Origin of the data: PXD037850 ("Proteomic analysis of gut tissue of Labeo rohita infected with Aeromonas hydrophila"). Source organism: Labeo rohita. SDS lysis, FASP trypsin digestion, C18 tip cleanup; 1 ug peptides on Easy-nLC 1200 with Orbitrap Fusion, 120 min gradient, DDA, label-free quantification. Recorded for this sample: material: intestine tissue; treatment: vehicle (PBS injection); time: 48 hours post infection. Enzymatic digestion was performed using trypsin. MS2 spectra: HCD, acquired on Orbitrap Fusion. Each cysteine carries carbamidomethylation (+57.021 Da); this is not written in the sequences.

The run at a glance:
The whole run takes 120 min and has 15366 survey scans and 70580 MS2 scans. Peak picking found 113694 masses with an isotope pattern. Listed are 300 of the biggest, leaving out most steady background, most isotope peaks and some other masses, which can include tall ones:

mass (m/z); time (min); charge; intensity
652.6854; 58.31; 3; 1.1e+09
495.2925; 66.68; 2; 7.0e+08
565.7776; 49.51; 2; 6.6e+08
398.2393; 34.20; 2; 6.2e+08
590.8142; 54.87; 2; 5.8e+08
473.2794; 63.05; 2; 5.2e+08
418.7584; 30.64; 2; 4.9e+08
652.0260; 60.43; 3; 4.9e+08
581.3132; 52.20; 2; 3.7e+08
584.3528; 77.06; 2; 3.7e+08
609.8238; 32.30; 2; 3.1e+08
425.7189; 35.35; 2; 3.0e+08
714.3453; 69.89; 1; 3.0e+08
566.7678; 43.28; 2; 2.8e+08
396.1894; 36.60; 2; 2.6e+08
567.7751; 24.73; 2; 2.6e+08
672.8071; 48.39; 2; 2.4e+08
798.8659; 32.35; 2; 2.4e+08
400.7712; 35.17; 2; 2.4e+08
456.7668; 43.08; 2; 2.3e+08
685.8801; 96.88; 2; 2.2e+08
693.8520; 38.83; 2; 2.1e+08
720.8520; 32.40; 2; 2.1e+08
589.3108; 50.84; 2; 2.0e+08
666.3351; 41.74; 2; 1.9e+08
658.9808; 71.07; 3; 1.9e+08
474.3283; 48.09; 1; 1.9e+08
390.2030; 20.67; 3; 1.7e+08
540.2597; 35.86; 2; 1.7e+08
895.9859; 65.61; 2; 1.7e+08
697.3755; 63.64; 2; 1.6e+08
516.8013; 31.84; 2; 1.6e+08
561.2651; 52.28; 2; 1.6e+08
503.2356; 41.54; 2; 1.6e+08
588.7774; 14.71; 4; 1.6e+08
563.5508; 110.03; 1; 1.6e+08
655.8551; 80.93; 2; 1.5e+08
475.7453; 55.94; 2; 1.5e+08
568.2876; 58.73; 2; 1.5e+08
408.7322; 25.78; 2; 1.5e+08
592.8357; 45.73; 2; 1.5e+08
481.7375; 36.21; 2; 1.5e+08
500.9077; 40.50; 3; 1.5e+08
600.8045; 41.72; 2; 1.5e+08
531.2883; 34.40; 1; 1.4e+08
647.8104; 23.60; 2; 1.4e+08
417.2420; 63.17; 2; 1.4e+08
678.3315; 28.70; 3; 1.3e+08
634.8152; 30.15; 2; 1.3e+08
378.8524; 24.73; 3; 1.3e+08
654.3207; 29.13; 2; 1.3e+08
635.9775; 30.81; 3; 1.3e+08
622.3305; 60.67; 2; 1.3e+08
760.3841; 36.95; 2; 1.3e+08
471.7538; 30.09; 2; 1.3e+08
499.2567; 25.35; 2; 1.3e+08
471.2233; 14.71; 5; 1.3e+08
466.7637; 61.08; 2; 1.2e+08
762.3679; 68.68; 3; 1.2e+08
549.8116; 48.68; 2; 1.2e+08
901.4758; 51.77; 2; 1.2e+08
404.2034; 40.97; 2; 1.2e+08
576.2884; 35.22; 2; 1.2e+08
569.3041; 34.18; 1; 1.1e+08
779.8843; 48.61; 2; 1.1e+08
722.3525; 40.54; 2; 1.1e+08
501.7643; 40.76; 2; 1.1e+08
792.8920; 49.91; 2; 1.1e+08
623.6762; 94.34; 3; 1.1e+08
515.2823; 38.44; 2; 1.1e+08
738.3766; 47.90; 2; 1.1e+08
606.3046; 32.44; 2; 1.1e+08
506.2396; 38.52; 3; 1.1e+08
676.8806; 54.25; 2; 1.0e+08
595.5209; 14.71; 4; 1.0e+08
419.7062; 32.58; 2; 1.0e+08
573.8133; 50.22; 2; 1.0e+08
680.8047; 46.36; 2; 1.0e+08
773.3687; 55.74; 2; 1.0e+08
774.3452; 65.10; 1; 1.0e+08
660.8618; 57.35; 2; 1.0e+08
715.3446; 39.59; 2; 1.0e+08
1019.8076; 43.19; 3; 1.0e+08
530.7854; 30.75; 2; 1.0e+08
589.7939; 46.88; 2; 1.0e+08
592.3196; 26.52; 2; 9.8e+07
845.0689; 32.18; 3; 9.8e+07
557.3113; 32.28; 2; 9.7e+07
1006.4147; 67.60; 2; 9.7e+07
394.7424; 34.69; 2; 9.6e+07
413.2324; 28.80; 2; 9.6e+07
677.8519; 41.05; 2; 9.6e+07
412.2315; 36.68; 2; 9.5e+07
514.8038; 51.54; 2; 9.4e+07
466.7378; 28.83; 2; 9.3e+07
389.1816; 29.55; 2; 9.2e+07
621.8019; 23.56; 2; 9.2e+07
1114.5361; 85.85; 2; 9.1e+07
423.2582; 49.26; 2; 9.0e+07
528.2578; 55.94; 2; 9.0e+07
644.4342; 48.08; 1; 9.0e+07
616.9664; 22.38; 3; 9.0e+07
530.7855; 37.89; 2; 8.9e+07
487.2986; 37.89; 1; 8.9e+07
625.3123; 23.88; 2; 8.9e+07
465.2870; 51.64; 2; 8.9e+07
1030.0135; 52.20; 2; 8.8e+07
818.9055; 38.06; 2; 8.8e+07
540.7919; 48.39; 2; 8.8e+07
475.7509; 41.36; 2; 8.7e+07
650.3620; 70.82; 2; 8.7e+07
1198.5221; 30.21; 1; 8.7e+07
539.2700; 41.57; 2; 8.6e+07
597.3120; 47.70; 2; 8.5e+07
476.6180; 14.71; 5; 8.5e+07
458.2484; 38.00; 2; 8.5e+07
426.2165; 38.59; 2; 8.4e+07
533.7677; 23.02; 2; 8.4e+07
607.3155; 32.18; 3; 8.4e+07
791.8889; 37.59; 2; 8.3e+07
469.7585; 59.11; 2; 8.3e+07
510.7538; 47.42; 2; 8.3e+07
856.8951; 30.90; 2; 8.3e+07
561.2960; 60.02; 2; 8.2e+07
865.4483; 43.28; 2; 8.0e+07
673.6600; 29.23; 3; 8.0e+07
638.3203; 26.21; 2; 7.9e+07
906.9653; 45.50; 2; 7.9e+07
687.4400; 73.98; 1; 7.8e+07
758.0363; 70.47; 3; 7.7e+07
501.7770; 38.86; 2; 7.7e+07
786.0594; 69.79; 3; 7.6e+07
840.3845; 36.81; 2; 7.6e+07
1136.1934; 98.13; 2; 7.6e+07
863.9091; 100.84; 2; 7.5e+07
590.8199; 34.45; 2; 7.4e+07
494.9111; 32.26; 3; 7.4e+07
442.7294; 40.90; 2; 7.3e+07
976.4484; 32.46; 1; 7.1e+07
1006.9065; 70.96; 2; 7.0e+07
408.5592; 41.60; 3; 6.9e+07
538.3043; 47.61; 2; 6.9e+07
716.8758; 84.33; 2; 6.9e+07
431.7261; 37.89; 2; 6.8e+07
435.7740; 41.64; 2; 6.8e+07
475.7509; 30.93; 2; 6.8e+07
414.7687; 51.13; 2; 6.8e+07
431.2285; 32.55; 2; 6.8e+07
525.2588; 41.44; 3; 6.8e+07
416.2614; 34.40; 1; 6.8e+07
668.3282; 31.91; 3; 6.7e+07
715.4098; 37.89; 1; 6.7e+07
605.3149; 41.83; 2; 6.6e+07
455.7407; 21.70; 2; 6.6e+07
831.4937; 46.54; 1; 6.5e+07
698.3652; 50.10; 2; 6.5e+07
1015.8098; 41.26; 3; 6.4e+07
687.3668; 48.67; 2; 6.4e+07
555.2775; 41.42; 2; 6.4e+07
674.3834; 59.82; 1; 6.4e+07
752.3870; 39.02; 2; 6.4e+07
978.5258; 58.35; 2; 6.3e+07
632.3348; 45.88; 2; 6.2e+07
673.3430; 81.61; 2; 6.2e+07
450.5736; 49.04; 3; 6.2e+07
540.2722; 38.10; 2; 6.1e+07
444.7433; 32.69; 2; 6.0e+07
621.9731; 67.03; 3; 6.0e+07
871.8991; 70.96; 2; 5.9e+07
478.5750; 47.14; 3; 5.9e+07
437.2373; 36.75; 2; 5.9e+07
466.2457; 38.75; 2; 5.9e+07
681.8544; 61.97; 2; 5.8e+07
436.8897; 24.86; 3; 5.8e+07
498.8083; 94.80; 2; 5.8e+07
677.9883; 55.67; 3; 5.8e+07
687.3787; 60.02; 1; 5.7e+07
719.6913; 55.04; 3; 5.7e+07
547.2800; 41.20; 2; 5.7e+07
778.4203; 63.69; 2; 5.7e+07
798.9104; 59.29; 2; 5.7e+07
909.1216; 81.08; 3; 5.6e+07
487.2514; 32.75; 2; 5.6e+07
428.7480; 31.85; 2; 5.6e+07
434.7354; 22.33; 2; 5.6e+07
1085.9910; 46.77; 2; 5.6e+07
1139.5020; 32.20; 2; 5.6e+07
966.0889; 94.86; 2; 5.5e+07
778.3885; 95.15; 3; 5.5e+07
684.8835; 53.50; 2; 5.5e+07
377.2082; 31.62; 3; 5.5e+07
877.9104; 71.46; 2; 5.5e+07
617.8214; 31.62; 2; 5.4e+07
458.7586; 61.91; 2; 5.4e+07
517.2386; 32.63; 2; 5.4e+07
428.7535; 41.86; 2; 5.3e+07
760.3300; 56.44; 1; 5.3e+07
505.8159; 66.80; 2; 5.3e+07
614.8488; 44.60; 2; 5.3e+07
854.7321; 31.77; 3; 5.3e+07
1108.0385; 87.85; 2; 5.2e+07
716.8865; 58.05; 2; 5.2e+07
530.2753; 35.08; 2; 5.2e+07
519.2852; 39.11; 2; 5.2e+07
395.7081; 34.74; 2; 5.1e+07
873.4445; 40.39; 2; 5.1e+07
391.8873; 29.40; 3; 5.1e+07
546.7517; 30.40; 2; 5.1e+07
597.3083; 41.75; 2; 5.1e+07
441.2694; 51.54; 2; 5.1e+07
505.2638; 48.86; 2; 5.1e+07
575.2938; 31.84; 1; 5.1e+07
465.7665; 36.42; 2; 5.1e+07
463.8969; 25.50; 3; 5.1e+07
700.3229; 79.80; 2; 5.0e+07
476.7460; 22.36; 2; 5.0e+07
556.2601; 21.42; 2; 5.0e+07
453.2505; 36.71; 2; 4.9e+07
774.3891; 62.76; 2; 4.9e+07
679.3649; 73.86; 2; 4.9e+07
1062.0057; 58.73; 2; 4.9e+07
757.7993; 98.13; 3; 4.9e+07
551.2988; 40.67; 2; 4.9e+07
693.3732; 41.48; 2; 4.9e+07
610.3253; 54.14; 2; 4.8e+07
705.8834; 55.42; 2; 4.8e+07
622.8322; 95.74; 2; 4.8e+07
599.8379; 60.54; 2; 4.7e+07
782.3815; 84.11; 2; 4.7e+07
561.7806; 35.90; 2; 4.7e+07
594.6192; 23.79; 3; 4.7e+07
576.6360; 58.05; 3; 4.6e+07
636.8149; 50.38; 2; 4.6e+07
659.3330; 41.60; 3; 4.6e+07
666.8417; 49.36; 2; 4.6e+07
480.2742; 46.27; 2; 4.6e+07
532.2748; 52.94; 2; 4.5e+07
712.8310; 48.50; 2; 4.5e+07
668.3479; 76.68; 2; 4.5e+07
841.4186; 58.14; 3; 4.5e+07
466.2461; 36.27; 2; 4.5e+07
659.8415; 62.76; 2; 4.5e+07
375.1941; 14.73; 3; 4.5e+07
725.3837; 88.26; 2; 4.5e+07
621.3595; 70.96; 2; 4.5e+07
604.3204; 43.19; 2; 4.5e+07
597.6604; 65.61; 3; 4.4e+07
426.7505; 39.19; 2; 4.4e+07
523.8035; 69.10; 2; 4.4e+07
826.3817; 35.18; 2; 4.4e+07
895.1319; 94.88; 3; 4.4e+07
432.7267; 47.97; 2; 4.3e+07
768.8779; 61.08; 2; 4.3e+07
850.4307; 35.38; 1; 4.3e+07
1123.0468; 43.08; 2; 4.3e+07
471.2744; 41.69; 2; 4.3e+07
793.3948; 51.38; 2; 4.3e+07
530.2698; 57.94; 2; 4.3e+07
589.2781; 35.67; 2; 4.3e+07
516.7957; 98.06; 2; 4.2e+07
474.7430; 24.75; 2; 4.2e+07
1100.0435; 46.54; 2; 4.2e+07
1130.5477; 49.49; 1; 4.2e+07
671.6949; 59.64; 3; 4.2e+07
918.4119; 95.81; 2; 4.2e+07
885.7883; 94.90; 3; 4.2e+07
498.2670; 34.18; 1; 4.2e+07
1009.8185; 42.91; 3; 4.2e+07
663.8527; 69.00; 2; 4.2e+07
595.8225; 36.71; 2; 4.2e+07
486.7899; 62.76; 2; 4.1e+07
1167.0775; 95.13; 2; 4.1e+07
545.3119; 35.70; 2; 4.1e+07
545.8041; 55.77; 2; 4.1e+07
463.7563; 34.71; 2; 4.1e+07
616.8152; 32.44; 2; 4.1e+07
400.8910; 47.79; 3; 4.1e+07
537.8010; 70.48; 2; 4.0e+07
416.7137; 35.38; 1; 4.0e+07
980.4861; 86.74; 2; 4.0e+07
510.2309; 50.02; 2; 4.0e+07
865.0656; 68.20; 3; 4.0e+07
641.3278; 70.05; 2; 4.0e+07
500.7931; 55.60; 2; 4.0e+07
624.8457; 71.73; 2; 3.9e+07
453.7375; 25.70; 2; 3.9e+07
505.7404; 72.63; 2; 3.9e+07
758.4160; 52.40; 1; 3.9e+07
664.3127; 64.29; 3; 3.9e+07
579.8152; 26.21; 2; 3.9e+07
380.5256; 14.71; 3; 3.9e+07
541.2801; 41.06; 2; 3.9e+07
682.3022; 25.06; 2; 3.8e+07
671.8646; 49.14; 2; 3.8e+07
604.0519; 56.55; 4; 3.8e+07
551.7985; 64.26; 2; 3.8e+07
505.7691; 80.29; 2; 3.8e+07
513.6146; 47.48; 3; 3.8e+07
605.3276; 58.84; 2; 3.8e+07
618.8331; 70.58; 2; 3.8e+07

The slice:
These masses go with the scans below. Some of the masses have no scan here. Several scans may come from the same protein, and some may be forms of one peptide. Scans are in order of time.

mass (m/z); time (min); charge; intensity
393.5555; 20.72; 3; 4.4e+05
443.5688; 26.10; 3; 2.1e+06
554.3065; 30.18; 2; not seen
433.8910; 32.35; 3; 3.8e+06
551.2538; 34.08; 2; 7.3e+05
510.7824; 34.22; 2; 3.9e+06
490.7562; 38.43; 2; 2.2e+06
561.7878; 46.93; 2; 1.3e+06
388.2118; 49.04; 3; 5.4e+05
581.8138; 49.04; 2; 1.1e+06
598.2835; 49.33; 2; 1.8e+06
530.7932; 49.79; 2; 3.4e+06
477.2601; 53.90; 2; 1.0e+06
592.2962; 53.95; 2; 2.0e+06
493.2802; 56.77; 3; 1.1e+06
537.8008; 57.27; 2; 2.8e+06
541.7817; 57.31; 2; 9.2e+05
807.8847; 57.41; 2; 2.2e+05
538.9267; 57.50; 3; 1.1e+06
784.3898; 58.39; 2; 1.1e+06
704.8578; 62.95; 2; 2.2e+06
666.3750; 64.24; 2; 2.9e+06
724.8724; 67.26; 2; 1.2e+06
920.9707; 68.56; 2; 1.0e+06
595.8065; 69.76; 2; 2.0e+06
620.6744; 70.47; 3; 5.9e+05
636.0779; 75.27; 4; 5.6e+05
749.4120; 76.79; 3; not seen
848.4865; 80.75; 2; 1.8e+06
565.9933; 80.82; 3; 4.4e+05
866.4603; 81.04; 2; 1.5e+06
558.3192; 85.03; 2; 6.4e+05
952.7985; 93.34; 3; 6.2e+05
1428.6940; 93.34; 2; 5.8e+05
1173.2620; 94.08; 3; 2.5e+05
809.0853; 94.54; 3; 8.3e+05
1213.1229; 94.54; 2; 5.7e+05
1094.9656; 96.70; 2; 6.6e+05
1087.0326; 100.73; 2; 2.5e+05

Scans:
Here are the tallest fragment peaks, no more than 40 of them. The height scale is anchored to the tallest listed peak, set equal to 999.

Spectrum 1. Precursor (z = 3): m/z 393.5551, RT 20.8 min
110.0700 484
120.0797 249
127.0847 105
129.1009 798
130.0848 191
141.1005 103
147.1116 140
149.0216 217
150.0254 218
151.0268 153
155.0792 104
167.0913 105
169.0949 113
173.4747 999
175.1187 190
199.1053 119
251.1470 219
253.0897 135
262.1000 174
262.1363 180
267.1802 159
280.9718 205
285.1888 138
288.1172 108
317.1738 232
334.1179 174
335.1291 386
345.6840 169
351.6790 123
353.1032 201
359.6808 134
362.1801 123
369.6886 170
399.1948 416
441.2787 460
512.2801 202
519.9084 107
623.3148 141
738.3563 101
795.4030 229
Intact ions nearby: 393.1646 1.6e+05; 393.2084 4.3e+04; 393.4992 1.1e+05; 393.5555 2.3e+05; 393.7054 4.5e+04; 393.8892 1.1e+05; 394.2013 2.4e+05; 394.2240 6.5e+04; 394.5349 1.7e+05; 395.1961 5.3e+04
ID: KGVVGPELHDK (99%)
Peaks accounted for: {"imm(H)": 110.07, "y1-H2O": 129.10, "y1-NH3": 130.08, "y1": 147.11, "b2-NH3": 169.09, "y2": 262.14, "b3-H2O": 267.18, "b3": 285.19, "y6++": 369.69, "y3": 399.19, "b5": 441.28, "y4": 512.28, "y5-H2O": 623.31, "y7": 795.40}

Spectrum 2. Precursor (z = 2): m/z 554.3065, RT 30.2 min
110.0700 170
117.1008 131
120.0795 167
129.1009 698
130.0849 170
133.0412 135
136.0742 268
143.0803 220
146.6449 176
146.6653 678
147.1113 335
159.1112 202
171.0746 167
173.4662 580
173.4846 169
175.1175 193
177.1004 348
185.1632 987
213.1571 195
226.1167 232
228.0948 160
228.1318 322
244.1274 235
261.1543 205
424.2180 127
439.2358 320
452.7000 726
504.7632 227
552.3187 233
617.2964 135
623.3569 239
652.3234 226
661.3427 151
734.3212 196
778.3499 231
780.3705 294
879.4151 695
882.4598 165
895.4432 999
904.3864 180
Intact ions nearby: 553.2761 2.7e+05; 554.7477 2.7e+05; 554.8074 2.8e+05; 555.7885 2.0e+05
ID: VIDKDLYNK (99%)
Peaks accounted for: {"y1-H2O": 129.10, "y1-NH3": 130.08, "imm(Y)": 136.07, "y1": 147.11, "a2": 185.16, "b2": 213.16, "y2-NH3": 244.13, "y2": 261.15, "y3": 424.22, "y8++": 504.76, "y5": 652.32, "y7": 895.44}

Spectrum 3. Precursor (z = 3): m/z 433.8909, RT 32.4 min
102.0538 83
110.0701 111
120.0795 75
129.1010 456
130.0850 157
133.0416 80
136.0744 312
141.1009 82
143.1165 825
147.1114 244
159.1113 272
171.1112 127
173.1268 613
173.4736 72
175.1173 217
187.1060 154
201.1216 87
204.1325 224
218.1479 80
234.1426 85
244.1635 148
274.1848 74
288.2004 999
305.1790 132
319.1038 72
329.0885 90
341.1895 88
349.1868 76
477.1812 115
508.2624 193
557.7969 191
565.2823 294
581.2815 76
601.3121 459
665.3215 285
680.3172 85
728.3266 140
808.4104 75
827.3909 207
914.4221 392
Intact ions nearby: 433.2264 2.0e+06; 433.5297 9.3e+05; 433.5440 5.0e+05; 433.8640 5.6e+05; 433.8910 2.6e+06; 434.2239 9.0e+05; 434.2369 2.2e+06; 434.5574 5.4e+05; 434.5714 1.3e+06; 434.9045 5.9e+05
ID: AVTGYKDPYTGK (99%)
Peaks accounted for: {"y1-H2O": 129.10, "y1-NH3": 130.09, "imm(Y)": 136.07, "a2": 143.12, "y1": 147.11, "b2": 171.11, "y2-NH3": 187.11, "y2": 204.13, "a3": 244.16, "y3": 305.18, "y6": 680.32, "y7": 808.41}

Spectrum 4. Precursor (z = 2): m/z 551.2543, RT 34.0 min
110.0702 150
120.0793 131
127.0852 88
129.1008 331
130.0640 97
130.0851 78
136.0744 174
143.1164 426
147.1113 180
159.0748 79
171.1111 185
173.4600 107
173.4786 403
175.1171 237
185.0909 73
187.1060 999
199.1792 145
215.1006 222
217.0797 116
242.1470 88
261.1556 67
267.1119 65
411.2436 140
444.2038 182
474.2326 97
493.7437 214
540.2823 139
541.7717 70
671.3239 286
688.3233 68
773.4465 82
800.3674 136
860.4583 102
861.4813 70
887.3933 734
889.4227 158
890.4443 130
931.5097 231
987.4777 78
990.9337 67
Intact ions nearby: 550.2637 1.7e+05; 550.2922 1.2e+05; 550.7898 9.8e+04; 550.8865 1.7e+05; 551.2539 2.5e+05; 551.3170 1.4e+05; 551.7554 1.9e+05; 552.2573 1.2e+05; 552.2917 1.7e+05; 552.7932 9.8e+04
ID: DVSEMEHVR (99%)
Peaks accounted for: {"imm(H)": 110.07, "y1": 175.12, "a2": 187.11, "b2": 215.10, "SE internal": 217.08, "y3": 411.24, "y7++": 444.20, "y8++": 493.74, "y4": 540.28, "y5": 671.32, "y6": 800.37, "y7": 887.39}

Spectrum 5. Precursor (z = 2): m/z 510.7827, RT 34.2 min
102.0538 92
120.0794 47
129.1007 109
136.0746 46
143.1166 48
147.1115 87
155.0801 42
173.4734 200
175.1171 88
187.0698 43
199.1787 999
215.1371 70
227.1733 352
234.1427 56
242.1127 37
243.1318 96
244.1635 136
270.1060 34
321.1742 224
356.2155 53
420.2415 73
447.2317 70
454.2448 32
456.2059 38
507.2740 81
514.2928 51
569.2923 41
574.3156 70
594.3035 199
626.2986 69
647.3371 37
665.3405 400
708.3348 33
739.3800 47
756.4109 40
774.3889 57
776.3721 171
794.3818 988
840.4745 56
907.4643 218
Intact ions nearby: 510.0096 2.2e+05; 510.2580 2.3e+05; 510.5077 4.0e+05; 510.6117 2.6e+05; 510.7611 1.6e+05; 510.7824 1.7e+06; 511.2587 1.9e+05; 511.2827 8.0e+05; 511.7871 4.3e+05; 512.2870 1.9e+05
ID: LLEASSVSSK (99%)
Peaks accounted for: {"imm(E)": 102.05, "y1-H2O": 129.10, "y1": 147.11, "a2": 199.18, "LE-CO internal": 215.14, "b2": 227.17, "y2": 234.14, "LE internal": 243.13, "y3": 321.17, "b3": 356.22, "y4": 420.24, "y5": 507.27, "y6": 594.30, "y7": 665.34, "y8-H2O": 776.37, "y8": 794.38, "y9": 907.46}

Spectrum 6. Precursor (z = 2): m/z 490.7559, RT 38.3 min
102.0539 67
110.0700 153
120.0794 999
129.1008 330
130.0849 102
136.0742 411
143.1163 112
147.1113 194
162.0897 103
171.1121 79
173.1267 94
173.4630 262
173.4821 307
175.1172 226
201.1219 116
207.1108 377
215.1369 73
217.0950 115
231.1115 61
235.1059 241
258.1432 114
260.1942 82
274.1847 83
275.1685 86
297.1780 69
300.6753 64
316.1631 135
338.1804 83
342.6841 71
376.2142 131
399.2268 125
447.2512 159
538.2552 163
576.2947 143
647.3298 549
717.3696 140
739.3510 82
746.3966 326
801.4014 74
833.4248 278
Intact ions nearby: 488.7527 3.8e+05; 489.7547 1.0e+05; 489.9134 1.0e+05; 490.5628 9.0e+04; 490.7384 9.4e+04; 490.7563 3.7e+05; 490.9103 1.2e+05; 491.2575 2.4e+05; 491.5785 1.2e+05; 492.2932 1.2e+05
ID: FSVAEATQK (99%)
Peaks accounted for: {"imm(E)": 102.05, "imm(F)": 120.08, "y1-H2O": 129.10, "y1-NH3": 130.08, "VA-CO internal": 143.12, "y1": 147.11, "VA internal": 171.11, "a2": 207.11, "b2-H2O": 217.10, "b2": 235.11, "y2-NH3": 258.14, "y2": 275.17, "b3-H2O": 316.16, "y3": 376.21, "y4": 447.25, "y5": 576.29, "y6": 647.33, "y7": 746.40, "y8": 833.42}

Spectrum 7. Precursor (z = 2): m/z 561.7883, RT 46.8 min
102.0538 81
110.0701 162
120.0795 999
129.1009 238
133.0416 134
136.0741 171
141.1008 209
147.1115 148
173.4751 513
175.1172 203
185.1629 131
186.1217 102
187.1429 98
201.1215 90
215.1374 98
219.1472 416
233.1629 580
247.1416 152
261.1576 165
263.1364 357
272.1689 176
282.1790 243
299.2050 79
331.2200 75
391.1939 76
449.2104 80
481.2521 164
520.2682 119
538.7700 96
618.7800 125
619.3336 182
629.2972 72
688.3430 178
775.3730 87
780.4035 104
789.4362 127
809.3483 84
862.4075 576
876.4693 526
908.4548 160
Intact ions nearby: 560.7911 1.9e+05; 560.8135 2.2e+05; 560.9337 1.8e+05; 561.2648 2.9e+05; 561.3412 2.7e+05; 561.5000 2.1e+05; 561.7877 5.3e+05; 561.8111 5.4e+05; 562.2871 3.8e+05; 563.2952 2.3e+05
ID: FLSSPTDEVK (90%)
Peaks accounted for: {"imm(E)": 102.05, "imm(F)": 120.08, "y1-H2O": 129.10, "y1": 147.11, "a2": 233.16, "b2": 261.16, "y6": 688.34, "y7": 775.37, "y8": 862.41}
Another precursor seems to contribute: VFSGIVSTGQK (2+), giving b2 247.14, b4 391.19, y5 520.27, y6 619.33, y8 789.44, y9 876.47

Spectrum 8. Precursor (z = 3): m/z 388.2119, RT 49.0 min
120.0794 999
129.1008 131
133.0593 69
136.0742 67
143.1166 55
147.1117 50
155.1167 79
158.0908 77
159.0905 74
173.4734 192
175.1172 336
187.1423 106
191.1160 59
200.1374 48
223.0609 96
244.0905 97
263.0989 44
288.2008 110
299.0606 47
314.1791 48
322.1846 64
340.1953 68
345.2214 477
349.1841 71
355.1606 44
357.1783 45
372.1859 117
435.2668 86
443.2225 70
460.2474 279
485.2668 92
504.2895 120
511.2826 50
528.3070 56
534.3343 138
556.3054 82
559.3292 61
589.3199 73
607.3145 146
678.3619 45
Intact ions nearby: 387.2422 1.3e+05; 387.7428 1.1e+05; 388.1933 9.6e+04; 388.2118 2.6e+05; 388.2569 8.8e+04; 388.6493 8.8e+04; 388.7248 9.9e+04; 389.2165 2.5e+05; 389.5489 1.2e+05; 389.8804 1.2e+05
ID: KNELAFDGLR (99%)
Peaks accounted for: {"imm(F)": 120.08, "y1-NH3": 158.09, "y1": 175.12, "NE internal": 244.09, "FD internal": 263.10, "y2": 288.20, "y3": 345.22, "b3-NH3": 355.16, "b3": 372.19, "y4-NH3": 443.22, "y4": 460.25, "b4": 485.27, "a5": 528.31, "b5": 556.31, "y5": 607.31}

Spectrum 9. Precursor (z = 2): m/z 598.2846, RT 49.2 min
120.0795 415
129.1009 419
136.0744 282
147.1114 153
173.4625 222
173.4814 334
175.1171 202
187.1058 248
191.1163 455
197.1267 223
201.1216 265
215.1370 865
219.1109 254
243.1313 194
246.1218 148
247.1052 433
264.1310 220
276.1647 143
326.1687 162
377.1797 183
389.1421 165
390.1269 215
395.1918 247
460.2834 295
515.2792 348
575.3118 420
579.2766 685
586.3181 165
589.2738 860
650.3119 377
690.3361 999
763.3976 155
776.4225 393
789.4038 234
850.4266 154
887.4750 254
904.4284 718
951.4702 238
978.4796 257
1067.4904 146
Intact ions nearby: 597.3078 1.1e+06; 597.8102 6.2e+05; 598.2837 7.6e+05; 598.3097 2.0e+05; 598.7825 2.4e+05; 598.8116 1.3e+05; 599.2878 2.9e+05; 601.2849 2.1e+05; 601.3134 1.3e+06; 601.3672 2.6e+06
ID: QYDVDDAITR (99%)
Peaks accounted for: {"imm(Y)": 136.07, "y1": 175.12, "a2": 264.13, "y2": 276.16, "b3-H2O": 389.14, "b3-NH3": 390.13, "y4": 460.28, "y5": 575.31, "p-H2O++": 589.27, "y6": 690.34, "y7": 789.40, "y8": 904.43, "y9": 1067.49}
Another precursor seems to contribute: EITSLAPSTM(+15.99)K (2+), giving y1 147.11, b2 243.13, y3 395.19, y5 579.28, y6 650.31, y7 763.40, y8 850.43, y9 951.47

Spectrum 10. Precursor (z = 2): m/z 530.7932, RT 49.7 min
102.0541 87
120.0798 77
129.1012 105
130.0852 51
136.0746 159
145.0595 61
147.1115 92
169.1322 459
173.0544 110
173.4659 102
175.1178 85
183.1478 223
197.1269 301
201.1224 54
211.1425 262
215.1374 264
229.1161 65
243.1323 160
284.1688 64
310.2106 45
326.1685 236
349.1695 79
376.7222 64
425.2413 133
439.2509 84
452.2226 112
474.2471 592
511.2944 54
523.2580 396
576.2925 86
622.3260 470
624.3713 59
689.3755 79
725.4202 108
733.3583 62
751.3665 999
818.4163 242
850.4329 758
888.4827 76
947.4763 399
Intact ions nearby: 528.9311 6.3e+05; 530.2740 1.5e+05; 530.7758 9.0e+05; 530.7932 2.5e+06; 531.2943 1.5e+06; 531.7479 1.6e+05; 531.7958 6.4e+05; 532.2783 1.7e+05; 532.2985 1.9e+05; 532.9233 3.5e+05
ID: LPVEVAYNR (99%)
Peaks accounted for: {"imm(E)": 102.05, "imm(Y)": 136.07, "PV-CO internal": 169.13, "y1": 175.12, "a2": 183.15, "PV internal": 197.13, "VE-CO internal": 201.12, "b2": 211.14, "VE internal": 229.12, "b3": 310.21, "PVE internal": 326.17, "b4": 439.25, "y3": 452.22, "y8++": 474.25, "y4": 523.26, "y5": 622.33, "y6-H2O": 733.36, "y6": 751.37, "y7": 850.43}

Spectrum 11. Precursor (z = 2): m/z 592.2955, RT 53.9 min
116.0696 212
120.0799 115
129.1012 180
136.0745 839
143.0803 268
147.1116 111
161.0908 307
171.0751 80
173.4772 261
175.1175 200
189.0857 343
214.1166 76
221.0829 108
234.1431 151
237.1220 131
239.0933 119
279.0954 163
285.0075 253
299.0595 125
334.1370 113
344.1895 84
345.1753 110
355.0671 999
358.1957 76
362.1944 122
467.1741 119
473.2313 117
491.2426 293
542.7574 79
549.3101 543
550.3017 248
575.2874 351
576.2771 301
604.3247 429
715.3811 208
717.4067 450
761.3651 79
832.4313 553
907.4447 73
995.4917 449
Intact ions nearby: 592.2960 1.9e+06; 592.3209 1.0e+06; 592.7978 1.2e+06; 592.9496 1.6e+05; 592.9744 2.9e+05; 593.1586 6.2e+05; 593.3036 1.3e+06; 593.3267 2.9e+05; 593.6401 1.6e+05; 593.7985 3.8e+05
ID: STYDLLEQSK (99%)
Peaks accounted for: {"y1-H2O": 129.10, "imm(Y)": 136.07, "y1": 147.11, "a2": 161.09, "b2-H2O": 171.08, "b2": 189.09, "y2": 234.14, "YD internal": 279.10, "b3-H2O": 334.14, "y3-H2O": 344.19, "y3-NH3": 345.18, "b4": 467.17, "y4-H2O": 473.23, "y4": 491.24, "y5": 604.32, "y6": 717.41, "y7": 832.43, "y8": 995.49}

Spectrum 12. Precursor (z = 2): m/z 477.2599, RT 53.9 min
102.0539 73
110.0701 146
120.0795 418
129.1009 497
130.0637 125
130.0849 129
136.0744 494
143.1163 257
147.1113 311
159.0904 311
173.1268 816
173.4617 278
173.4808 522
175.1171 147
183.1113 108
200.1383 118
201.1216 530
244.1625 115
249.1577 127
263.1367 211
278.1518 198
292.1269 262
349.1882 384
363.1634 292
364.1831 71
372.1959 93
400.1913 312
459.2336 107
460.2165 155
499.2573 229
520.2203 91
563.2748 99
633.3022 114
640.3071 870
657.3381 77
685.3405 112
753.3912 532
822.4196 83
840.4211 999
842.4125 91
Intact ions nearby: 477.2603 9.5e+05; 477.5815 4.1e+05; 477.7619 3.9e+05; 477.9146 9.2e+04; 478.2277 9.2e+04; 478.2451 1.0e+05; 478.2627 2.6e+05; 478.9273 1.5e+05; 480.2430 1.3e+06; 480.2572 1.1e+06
ID: LSIYQAMK (99%)
Peaks accounted for: {"y1-H2O": 129.10, "y1-NH3": 130.08, "imm(Y)": 136.07, "y1": 147.11, "a2": 173.13, "b2-H2O": 183.11, "b2": 201.12, "y2": 278.15, "YQ internal": 292.13, "y3": 349.19, "YQA internal": 363.16, "SIY internal": 364.18, "y4-H2O": 459.23, "y4-NH3": 460.22, "y5": 640.31, "y6": 753.39, "y7": 840.42}

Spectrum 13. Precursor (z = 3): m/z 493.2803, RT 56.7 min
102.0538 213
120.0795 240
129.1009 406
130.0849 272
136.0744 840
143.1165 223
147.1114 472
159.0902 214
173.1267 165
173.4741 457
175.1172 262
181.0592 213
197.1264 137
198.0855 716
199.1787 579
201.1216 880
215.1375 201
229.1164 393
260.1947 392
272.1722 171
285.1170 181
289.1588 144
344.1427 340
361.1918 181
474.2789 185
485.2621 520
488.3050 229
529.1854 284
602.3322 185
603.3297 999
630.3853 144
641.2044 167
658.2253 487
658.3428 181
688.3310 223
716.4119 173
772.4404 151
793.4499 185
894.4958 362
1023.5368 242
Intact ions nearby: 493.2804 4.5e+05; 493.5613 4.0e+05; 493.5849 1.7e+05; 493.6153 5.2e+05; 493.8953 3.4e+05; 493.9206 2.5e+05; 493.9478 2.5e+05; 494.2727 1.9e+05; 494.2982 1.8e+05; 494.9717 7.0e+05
ID: IIDLETYNQLKK (90%)
Peaks accounted for: {"imm(E)": 102.05, "y1-H2O": 129.10, "y1-NH3": 130.08, "imm(Y)": 136.07, "y1": 147.11, "a2": 199.18, "y5": 630.39, "y6": 793.45, "y7": 894.50, "y8": 1023.54}

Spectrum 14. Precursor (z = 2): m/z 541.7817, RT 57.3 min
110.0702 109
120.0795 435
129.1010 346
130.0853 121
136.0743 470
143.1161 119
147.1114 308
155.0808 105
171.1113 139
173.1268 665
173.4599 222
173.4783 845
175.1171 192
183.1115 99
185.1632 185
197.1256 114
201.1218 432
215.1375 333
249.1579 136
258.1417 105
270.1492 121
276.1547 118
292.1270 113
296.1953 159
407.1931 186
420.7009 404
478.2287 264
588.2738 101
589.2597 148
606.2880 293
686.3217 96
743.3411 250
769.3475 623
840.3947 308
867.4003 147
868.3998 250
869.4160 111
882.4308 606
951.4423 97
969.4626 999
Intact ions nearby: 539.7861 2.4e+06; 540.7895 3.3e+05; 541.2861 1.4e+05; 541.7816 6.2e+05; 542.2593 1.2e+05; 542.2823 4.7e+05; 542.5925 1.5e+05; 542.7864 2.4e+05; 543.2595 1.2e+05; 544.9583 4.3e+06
ID: ISLYQAMEK (99%)
Peaks accounted for: {"y1-H2O": 129.10, "y1-NH3": 130.09, "imm(Y)": 136.07, "y1": 147.11, "a2": 173.13, "b2-H2O": 183.11, "b2": 201.12, "y2-H2O": 258.14, "y2": 276.15, "YQ internal": 292.13, "b3-H2O": 296.20, "y3": 407.19, "y4": 478.23, "y5-H2O": 588.27, "y5-NH3": 589.26, "y5": 606.29, "y6": 769.35, "y7": 882.43, "y8": 969.46}

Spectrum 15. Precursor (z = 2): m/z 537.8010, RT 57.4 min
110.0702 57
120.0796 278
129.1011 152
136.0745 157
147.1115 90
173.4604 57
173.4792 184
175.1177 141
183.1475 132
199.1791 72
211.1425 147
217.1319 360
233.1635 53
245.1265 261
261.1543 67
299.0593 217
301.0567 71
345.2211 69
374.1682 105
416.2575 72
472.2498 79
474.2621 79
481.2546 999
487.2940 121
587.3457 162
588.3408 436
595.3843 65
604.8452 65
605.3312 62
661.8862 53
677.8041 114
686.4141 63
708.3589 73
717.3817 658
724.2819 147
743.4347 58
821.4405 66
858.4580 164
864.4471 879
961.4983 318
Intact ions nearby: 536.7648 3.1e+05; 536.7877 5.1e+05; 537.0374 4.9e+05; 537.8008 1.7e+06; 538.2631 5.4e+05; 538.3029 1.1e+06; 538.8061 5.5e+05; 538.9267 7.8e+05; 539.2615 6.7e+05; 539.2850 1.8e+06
ID: IPFETAIQR (99%)
Peaks accounted for: {"imm(F)": 120.08, "y1": 175.12, "a2": 183.15, "b2": 211.14, "PF-CO internal": 217.13, "PF internal": 245.13, "PFE internal": 374.17, "y3": 416.26, "y8-H2O++": 472.25, "y8++": 481.25, "y4": 487.29, "y5": 588.34, "y6": 717.38, "y7": 864.45, "y8": 961.50}

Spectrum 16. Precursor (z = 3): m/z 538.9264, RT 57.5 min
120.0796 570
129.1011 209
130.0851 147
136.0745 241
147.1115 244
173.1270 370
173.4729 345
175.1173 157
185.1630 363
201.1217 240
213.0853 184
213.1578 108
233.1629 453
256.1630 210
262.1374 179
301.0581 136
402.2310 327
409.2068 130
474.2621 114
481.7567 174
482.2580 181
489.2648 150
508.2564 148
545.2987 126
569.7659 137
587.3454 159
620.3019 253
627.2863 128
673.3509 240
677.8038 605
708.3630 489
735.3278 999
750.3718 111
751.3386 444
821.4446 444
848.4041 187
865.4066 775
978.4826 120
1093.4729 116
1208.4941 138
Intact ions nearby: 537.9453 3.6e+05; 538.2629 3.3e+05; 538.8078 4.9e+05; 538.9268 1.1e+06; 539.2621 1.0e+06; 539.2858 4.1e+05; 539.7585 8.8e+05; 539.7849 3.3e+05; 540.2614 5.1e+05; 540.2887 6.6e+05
ID: IFTDEETRDVFDK (99%)
Peaks accounted for: {"imm(F)": 120.08, "y1-H2O": 129.10, "y1-NH3": 130.09, "y1": 147.11, "a2": 233.16, "y2": 262.14, "y3": 409.21, "y9++": 569.77, "y10++": 627.29, "y11++": 677.80, "y12++": 751.34}

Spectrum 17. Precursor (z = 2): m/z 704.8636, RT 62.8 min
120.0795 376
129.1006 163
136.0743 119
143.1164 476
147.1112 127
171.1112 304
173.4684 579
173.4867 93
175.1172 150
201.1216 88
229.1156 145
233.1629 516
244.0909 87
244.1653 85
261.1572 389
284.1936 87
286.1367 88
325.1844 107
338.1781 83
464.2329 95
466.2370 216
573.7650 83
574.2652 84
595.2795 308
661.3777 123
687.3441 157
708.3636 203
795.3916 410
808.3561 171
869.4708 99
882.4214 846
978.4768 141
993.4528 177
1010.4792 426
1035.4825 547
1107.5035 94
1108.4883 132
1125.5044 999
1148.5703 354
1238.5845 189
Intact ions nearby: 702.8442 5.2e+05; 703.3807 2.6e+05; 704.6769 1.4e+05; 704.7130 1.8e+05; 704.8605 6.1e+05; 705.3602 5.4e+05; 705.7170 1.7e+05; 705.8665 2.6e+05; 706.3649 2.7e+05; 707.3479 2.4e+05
ID: GLIDQSSIEQYR (90%)
Peaks accounted for: {"imm(Y)": 136.07, "a2": 143.12, "b2": 171.11, "y1": 175.12, "SI internal": 201.12, "ID internal": 229.12, "DQ internal": 244.09, "b3": 284.19, "y2": 338.18, "y3": 466.24, "y4": 595.28, "y5": 708.36, "y6": 795.39, "y7": 882.42, "y8-NH3": 993.45, "y8": 1010.48, "y9-H2O": 1107.50, "y9-NH3": 1108.49, "y9": 1125.50, "y10": 1238.58}

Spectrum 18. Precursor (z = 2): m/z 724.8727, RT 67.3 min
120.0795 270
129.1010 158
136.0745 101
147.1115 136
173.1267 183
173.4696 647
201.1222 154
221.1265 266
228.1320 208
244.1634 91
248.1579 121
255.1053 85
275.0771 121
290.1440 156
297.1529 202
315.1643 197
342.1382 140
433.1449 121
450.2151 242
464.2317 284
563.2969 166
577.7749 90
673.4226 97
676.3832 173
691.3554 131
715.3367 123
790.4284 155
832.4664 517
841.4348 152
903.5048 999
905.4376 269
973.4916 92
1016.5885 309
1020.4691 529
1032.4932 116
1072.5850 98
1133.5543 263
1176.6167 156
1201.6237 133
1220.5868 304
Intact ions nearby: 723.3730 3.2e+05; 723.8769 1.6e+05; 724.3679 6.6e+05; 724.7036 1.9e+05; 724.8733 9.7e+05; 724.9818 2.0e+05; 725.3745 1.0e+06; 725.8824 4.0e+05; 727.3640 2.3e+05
ID: GTNCIAGVLIDSTK (99%)
Peaks accounted for: {"y1-H2O": 129.10, "y1": 147.11, "y2": 248.16, "b3-H2O": 255.11, "b4": 433.14, "y4": 450.22, "y5": 563.30, "y6": 676.38, "y8": 832.47, "y9": 903.50, "y10": 1016.59, "y11": 1176.62}
Another precursor seems to contribute: GGLSLDDVNLSETK (2+), giving b3 228.13, b4 315.16, y4 464.23, y6 691.36, y9 1020.47, y10 1133.55, y11 1220.59

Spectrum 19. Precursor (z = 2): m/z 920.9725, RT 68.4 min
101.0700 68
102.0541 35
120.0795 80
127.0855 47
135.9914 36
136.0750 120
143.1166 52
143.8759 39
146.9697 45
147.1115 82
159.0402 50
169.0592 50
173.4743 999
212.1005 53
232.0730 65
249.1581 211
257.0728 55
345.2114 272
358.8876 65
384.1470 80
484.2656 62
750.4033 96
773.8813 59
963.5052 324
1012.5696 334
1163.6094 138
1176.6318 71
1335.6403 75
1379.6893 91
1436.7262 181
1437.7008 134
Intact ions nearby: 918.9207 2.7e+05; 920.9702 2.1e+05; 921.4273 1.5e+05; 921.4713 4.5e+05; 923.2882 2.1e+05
ID: YLQGSESIGGVYLEPTK (90%)
Peaks accounted for: {"imm(Q)": 101.07, "imm(E)": 102.05, "imm(Y)": 136.08, "y1": 147.11, "a2": 249.16, "y3": 345.21, "y6": 750.40, "y15-H2O++": 773.88, "y9": 963.51, "y11": 1163.61, "y13": 1379.69, "y14": 1436.73}

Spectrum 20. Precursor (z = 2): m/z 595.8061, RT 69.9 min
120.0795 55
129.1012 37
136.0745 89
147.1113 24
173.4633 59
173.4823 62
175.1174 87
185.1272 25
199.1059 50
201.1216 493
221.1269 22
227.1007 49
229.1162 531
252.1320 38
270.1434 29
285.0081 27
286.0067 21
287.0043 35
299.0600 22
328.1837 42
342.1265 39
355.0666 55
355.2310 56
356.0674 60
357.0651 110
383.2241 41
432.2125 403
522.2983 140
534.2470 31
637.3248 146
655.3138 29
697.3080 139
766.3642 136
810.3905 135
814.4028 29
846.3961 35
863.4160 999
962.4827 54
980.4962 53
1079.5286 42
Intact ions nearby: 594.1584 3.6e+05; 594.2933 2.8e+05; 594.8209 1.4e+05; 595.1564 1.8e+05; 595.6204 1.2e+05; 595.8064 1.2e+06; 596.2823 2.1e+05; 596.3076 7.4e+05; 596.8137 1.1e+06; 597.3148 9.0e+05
ID: DLVPEDYALR (99%)
Peaks accounted for: {"imm(Y)": 136.07, "y1": 175.12, "AL internal": 185.13, "PE-CO internal": 199.11, "a2": 201.12, "PE internal": 227.10, "b2": 229.12, "b3": 328.18, "PED internal": 342.13, "y7++": 432.21, "y4": 522.30, "y5": 637.32, "y6": 766.36, "y7-NH3": 846.40, "y7": 863.42, "y8": 962.48}

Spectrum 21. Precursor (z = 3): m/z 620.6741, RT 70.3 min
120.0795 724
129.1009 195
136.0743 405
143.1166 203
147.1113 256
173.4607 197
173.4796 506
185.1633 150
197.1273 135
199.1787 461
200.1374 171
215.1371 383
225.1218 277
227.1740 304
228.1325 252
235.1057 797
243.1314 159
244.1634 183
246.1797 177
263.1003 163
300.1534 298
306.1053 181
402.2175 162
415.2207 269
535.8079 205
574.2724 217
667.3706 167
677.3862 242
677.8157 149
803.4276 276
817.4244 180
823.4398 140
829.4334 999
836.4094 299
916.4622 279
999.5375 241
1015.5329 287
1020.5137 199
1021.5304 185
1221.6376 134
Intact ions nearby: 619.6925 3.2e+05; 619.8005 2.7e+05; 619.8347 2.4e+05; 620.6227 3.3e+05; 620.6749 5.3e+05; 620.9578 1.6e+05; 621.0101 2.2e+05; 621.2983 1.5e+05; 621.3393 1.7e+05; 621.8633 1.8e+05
ID: LNEGLLTVDEVSSSLRK (90%)
Peaks accounted for: {"y1-H2O": 129.10, "y1": 147.11, "a2": 200.14, "b2": 228.13, "y12++": 667.37, "y6": 677.39, "b8-NH3": 823.44, "y9": 1020.51}

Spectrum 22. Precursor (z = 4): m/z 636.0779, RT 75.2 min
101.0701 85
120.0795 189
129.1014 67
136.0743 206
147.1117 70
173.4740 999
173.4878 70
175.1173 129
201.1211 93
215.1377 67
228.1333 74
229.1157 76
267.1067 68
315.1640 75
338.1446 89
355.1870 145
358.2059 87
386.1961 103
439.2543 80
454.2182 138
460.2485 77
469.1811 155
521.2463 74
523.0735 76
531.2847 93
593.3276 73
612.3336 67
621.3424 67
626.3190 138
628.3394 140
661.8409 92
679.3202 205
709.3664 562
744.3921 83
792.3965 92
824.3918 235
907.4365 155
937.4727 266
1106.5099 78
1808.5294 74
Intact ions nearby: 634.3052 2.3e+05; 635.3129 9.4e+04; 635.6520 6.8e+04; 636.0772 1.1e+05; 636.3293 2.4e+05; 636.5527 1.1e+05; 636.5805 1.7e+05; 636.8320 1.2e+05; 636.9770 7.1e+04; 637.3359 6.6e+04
ID: EHAMPLLDAQLASGGIIDPVNSHR (99%)
Peaks accounted for: {"imm(Q)": 101.07, "y1": 175.12, "LD-CO internal": 201.12, "GGI internal": 228.13, "LD internal": 229.12, "b2": 267.11, "SGGI internal": 315.16, "b3": 338.14, "y6++": 355.19, "b8++": 454.22, "b4": 469.18, "y12++": 626.32, "y13++": 661.84, "b6": 679.32, "y6": 709.37, "b7": 792.40, "y7": 824.39, "b8": 907.44, "y8": 937.47, "b10": 1106.51}

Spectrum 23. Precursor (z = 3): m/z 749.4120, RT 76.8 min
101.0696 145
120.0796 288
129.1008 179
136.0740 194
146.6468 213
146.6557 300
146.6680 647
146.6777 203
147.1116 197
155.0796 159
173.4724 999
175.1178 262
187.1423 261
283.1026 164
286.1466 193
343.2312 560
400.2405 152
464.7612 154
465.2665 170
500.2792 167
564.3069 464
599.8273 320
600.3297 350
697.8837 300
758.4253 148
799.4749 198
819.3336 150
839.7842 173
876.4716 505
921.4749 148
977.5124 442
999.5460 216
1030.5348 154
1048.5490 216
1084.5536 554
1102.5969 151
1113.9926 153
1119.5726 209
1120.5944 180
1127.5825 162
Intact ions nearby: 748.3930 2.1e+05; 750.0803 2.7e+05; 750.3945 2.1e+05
ID: PGPALHLLEAQAATGYVVDPVK (90%)
Peaks accounted for: {"imm(Q)": 101.07, "y1-H2O": 129.10, "imm(Y)": 136.07, "y1": 147.11, "b2": 155.08, "y3": 343.23, "b8++": 400.24, "b9++": 464.76, "b9++ 13C": 465.27, "b10++": 500.28, "b11++": 564.31, "b12++": 599.83, "b12++ 13C": 600.33, "b8": 799.47, "y8": 876.47, "y9": 977.51, "b10": 999.55, "y10-H2O": 1030.53, "y10": 1048.55}

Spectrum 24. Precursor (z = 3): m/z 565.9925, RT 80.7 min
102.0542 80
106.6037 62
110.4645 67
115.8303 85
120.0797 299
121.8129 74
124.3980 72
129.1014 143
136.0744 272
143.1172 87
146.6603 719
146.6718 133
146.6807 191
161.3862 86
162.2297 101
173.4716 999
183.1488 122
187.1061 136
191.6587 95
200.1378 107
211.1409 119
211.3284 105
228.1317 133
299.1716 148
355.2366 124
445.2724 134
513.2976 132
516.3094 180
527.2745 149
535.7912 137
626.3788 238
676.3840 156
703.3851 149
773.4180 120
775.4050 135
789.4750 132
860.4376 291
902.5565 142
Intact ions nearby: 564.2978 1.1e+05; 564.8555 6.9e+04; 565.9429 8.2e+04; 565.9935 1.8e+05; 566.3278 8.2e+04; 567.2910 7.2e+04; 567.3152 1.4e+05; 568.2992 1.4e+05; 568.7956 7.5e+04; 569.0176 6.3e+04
ID: TGLQLLPLSEQAINAK (90%)
Peaks accounted for: {"imm(E)": 102.05, "y1-H2O": 129.10, "y2-H2O": 200.14, "y4": 445.27, "b5": 513.30, "y5": 516.31, "y10-NH3++": 527.27, "y10++": 535.79, "b6": 626.38, "y8": 860.44}

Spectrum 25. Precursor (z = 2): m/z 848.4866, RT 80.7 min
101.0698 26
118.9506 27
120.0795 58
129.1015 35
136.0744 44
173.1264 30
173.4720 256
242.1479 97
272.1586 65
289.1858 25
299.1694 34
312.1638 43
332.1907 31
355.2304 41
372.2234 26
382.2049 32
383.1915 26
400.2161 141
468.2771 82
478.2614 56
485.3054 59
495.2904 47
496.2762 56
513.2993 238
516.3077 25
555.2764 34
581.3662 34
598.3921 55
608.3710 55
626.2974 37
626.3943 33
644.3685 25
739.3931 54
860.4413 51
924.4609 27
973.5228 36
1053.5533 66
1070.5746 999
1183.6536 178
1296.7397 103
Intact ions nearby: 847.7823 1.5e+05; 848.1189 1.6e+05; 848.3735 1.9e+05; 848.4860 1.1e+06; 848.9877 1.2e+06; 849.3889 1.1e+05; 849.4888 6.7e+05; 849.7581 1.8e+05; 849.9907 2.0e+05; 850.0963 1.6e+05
The same neutral mass as scan 24, in a different charge state and at about the same time. Recurring here: scan 24's b5, y5 and y8.
ID: TGLQLLPLSEQAINAK (99%)
Peaks accounted for: {"imm(Q)": 101.07, "y1-H2O": 129.10, "LQ internal": 242.15, "b3": 272.16, "GLQ internal": 299.17, "y3": 332.19, "LQL internal": 355.23, "a4": 372.22, "b4-H2O": 382.20, "b4-NH3": 383.19, "b4": 400.22, "y9-H2O++": 478.26, "a5": 485.31, "b5-H2O": 495.29, "b5-NH3": 496.28, "b5": 513.30, "y5": 516.31, "PLSEQ internal": 555.28, "b6-H2O": 608.37, "y6": 644.37, "y8": 860.44, "y9": 973.52, "y10-NH3": 1053.55, "y10": 1070.57, "y11": 1183.65, "y12": 1296.74}

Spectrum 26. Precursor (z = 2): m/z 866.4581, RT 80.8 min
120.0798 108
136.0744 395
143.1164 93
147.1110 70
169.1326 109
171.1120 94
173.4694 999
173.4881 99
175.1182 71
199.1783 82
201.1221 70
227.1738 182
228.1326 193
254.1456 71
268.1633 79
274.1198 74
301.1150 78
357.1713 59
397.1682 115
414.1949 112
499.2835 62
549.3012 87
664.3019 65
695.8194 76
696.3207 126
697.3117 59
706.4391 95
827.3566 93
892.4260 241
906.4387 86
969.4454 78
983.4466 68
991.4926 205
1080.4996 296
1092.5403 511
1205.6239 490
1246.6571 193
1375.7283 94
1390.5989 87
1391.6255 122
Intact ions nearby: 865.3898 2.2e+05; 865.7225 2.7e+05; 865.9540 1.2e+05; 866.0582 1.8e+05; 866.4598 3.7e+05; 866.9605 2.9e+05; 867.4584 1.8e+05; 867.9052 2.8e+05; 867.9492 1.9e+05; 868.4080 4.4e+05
Relative to scan 21, this peptide measures about 128.10 Da lighter. Shared peaks include that scan's b2. Shifted by that mass: that scan's y6 to 549.30 (y5 here), y9 to 892.43 (y8 here).
ID: LNEGLLTVDEVSSSLR (99%)
Peaks accounted for: {"y1": 175.12, "b2": 228.13, "b3": 357.17, "b4-NH3": 397.17, "b4": 414.19, "y5": 549.30, "y8": 892.43, "y9": 991.49, "y10": 1092.54, "y11": 1205.62, "y13": 1375.73}

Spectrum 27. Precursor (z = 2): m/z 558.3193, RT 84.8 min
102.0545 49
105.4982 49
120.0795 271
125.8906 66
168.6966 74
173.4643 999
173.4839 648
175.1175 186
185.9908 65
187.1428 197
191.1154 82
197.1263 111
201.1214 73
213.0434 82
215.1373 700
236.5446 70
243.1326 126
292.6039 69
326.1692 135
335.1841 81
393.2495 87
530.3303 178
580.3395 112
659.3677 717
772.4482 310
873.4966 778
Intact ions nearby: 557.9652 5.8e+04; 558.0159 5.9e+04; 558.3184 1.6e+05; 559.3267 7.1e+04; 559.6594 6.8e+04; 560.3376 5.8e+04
ID: EITIEELLR (99%)
Peaks accounted for: {"a1": 102.05, "y1": 175.12, "a2": 215.14, "b2": 243.13, "b3-H2O": 326.17, "y4": 530.33, "y5": 659.37, "y6": 772.45, "y7": 873.50}

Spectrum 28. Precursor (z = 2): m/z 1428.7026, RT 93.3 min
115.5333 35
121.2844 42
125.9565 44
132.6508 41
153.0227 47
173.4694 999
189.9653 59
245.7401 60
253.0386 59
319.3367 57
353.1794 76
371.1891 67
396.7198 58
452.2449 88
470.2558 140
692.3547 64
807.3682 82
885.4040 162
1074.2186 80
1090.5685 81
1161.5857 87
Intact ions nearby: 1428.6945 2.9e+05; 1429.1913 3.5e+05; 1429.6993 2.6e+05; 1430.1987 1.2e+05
ID: TPATVWNDPTEETGPVAGILDTDSLEK (90%)
Peaks accounted for: {"b4-H2O": 353.18, "b4": 371.19, "b5-H2O": 452.24, "b5": 470.26, "y6": 692.35, "y7": 807.37, "b8": 885.40, "y10": 1090.57, "y11": 1161.59}

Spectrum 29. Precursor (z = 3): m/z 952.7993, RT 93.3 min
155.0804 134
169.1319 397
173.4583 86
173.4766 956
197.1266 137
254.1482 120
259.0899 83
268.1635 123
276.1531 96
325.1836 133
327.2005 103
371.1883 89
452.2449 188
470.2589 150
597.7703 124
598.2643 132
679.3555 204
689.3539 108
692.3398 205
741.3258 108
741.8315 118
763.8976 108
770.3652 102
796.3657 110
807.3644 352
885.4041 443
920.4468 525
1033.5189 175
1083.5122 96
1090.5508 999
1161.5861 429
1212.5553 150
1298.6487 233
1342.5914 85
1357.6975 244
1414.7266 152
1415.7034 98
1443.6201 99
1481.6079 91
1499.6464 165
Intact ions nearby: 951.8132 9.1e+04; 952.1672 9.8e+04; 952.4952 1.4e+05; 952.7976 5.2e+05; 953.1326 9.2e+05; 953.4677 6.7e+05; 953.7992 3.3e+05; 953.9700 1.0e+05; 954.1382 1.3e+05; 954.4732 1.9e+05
Same neutral mass as scan 28, in a different charge state and at about the same time. Shared peaks include scan 28's b4, b5, b8, y6, y7, y10 and y11.
ID: TPATVWNDPTEETGPVAGILDTDSLEK (99%)
Peaks accounted for: {"GP internal": 155.08, "PV-CO internal": 169.13, "PV internal": 197.13, "GPV internal": 254.15, "EE internal": 259.09, "PVA internal": 268.16, "y2": 276.15, "GPVA internal": 325.18, "b4": 371.19, "b5-H2O": 452.24, "b5": 470.26, "y13++": 679.36, "y6": 692.34, "b7": 770.37, "y7": 807.36, "b8": 885.40, "y8": 920.45, "y9": 1033.52, "y10": 1090.55, "y11": 1161.59, "y13": 1357.70, "y14": 1414.73, "b14": 1499.65}

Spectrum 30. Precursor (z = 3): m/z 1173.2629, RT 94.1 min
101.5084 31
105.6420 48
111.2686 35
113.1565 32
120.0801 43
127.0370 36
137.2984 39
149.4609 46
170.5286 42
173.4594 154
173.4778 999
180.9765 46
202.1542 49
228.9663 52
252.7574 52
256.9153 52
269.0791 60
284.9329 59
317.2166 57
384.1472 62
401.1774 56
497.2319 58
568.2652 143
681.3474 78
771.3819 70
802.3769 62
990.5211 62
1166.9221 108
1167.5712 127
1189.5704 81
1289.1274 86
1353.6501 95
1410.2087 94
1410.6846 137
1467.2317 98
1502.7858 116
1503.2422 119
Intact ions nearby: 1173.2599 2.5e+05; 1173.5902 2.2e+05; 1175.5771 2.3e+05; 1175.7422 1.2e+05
ID: QNTGIALLEAQAATGFIVDPSRNECLTVDDAVK as its M+1 isotope (60%)
Peaks accounted for: {"imm(F)": 120.08, "y3": 317.22, "b4-NH3": 384.15, "b4": 401.18, "b5-NH3": 497.23, "b6-NH3": 568.27, "b7-NH3": 681.35, "y14++": 802.38, "p-H2O+++": 1166.92, "y22++": 1189.57, "y24++": 1289.13, "y25++": 1353.65, "y26++": 1410.21}

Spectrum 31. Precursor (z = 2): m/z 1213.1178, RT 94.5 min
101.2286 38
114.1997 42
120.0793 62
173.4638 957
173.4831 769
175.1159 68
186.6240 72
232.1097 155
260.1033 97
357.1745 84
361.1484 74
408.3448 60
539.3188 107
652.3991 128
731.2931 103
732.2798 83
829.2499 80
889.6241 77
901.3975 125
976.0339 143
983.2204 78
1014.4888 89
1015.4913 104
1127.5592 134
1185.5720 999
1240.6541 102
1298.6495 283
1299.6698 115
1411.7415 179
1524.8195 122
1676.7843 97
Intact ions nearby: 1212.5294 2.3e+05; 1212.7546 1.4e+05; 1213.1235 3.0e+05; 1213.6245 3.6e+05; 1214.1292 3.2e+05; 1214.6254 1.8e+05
ID: CVTDPGTGLLLLPISEEAAQNAR (90%)
Peaks accounted for: {"y1": 175.12, "a2": 232.11, "b2": 260.10, "b3": 361.15, "b7": 731.29, "b9": 901.40, "b10": 1014.49, "b10 13C": 1015.49, "b11": 1127.56, "y11": 1185.57, "b12": 1240.65, "y12": 1298.65, "y13": 1411.74, "y14": 1524.82}

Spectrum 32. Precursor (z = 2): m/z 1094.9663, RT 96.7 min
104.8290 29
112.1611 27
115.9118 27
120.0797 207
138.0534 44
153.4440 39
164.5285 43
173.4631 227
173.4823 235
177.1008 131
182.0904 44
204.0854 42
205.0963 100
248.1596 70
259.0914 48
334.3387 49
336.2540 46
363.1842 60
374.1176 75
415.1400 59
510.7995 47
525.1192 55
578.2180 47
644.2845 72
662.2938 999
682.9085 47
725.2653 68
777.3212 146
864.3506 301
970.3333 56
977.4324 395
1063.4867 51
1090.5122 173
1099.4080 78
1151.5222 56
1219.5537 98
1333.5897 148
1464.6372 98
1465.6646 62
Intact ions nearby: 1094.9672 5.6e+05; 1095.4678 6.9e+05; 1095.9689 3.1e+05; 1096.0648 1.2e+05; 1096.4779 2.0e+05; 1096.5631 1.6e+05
ID: GFFDEEMNEILSDPSDDTK (99%)
Peaks accounted for: {"imm(F)": 120.08, "a2": 177.10, "b2": 205.10, "y2": 248.16, "EE internal": 259.09, "y3": 363.18, "DEE internal": 374.12, "DPSD internal": 415.14, "b5-H2O": 578.22, "y6-H2O": 644.28, "y6": 662.29, "b6": 725.27, "y7": 777.32, "y8": 864.35, "b8": 970.33, "y9": 977.43, "y10": 1090.51, "b9": 1099.41, "y11": 1219.55, "y12": 1333.59, "y13": 1464.64}

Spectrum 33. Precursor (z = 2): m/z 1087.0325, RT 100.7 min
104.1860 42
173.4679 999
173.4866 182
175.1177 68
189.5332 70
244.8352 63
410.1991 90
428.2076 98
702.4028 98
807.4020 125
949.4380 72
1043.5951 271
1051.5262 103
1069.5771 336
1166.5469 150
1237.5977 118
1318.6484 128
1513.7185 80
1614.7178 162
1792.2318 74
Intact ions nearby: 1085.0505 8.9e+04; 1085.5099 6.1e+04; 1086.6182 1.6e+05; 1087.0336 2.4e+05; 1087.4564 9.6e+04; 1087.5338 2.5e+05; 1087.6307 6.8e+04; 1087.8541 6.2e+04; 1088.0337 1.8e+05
ID: SGTLSITEFADMLSGNIGGFR (90%)
Peaks accounted for: {"y1": 175.12, "b5-H2O": 428.21, "y8": 807.40, "y10": 1051.53, "y11": 1166.55, "y12": 1237.60, "y14": 1513.72, "y15": 1614.72}

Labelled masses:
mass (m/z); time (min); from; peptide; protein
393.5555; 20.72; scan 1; KGVVGPELHDK; Plectin (A0ABQ8LYS5)
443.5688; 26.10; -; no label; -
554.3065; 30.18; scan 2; VIDKDLYNK; Plectin (A0ABQ8LYS5)
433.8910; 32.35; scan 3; AVTGYKDPYTGK; Plectin (A0ABQ8LYS5)
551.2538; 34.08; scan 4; DVSEMEHVR; Plectin (A0ABQ8LYS5)
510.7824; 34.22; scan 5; LLEASSVSSK; Plectin (A0ABQ8LYS5)
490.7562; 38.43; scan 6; FSVAEATQK; Plectin (A0ABQ8LYS5)
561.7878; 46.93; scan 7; FLSSPTDEVK; Plectin (A0ABQ8LYS5)
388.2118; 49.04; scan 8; KNELAFDGLR; Plectin (A0ABQ8LYS5)
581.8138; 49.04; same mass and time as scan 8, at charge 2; KNELAFDGLR; Plectin (A0ABQ8LYS5)
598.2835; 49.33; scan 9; QYDVDDAITR; Plectin (A0ABQ8LYS5)
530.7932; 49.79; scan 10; LPVEVAYNR; Plectin (A0ABQ8LYS5)
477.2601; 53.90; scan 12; LSIYQAMK; Plectin (A0ABQ8LYS5)
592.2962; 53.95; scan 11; STYDLLEQSK; Plectin (A0ABQ8LYS5)
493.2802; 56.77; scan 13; IIDLETYNQLKK; Plectin (A0ABQ8LYS5)
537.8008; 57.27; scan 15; IPFETAIQR; Plectin (A0ABQ8LYS5)
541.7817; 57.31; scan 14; ISLYQAMEK; Plectin (A0ABQ8LYS5)
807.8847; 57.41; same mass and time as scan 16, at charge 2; IFTDEETRDVFDK; Plectin (A0ABQ8LYS5)
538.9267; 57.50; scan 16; IFTDEETRDVFDK; Plectin (A0ABQ8LYS5)
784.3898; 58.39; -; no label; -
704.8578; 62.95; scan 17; GLIDQSSIEQYR; Plectin (A0ABQ8LYS5)
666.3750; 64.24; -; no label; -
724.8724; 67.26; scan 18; GTNCIAGVLIDSTK; Plectin (A0ABQ8LYS5)
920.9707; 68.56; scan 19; YLQGSESIGGVYLEPTK; Plectin (A0ABQ8LYS5)
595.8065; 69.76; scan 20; DLVPEDYALR; Plectin (A0ABQ8LYS5)
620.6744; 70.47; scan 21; LNEGLLTVDEVSSSLRK; Plectin (A0ABQ8LYS5)
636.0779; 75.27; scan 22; EHAMPLLDAQLASGGIIDPVNSHR; Plectin (A0ABQ8LYS5)
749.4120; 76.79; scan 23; PGPALHLLEAQAATGYVVDPVK; Plectin (A0ABQ8LYS5)
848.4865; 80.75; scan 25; TGLQLLPLSEQAINAK; Plectin (A0ABQ8LYS5)
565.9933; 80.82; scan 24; TGLQLLPLSEQAINAK; Plectin (A0ABQ8LYS5)
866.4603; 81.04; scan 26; LNEGLLTVDEVSSSLR; Plectin (A0ABQ8LYS5)
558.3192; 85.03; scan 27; EITIEELLR; Plectin (A0ABQ8LYS5)
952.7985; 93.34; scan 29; TPATVWNDPTEETGPVAGILDTDSLEK; Plectin (A0ABQ8LYS5)
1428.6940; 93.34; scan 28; TPATVWNDPTEETGPVAGILDTDSLEK; Plectin (A0ABQ8LYS5)
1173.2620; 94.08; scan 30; QNTGIALLEAQAATGFIVDPSRNECLTVDDAVK as its M+1 isotope (uncertain); Plectin (A0ABQ8LYS5), if the peptide is right
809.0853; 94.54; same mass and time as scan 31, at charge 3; CVTDPGTGLLLLPISEEAAQNAR; Plectin (A0ABQ8LYS5)
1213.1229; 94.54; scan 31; CVTDPGTGLLLLPISEEAAQNAR; Plectin (A0ABQ8LYS5)
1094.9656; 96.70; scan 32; GFFDEEMNEILSDPSDDTK; Plectin (A0ABQ8LYS5)
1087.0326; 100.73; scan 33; SGTLSITEFADMLSGNIGGFR; Plectin (A0ABQ8LYS5)

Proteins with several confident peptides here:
- Scans 1, 2, 3, 4, 5, 6, 7, 8, 9, 10, 11, 12, 13, 14, 15, 16, 17, 18, 19, 20, 21, 22, 23, 24, 25, 26, 27, 28, 29, 31, 32 and 33: 30 peptides of Plectin (H4Q32_024422, A0ABQ8LYS5). These scans cover residues 2797-2832, 2894-2903, 2916-2924, 2934-2942, 2947-2960, 2976-2997, 3026-3037, 3095-3104, 3130-3145, 3251-3260, 3275-3291, 3370-3378, 3384-3416, 3575-3586, 3667-3677, 3706-3715, 3804-3812, 3824-3840, 3860-3867, 3974-4001, 4115-4157, 4179-4205, 4244-4252 and 4377-4386 of its 4445 residues. Scan 30 may belong here too.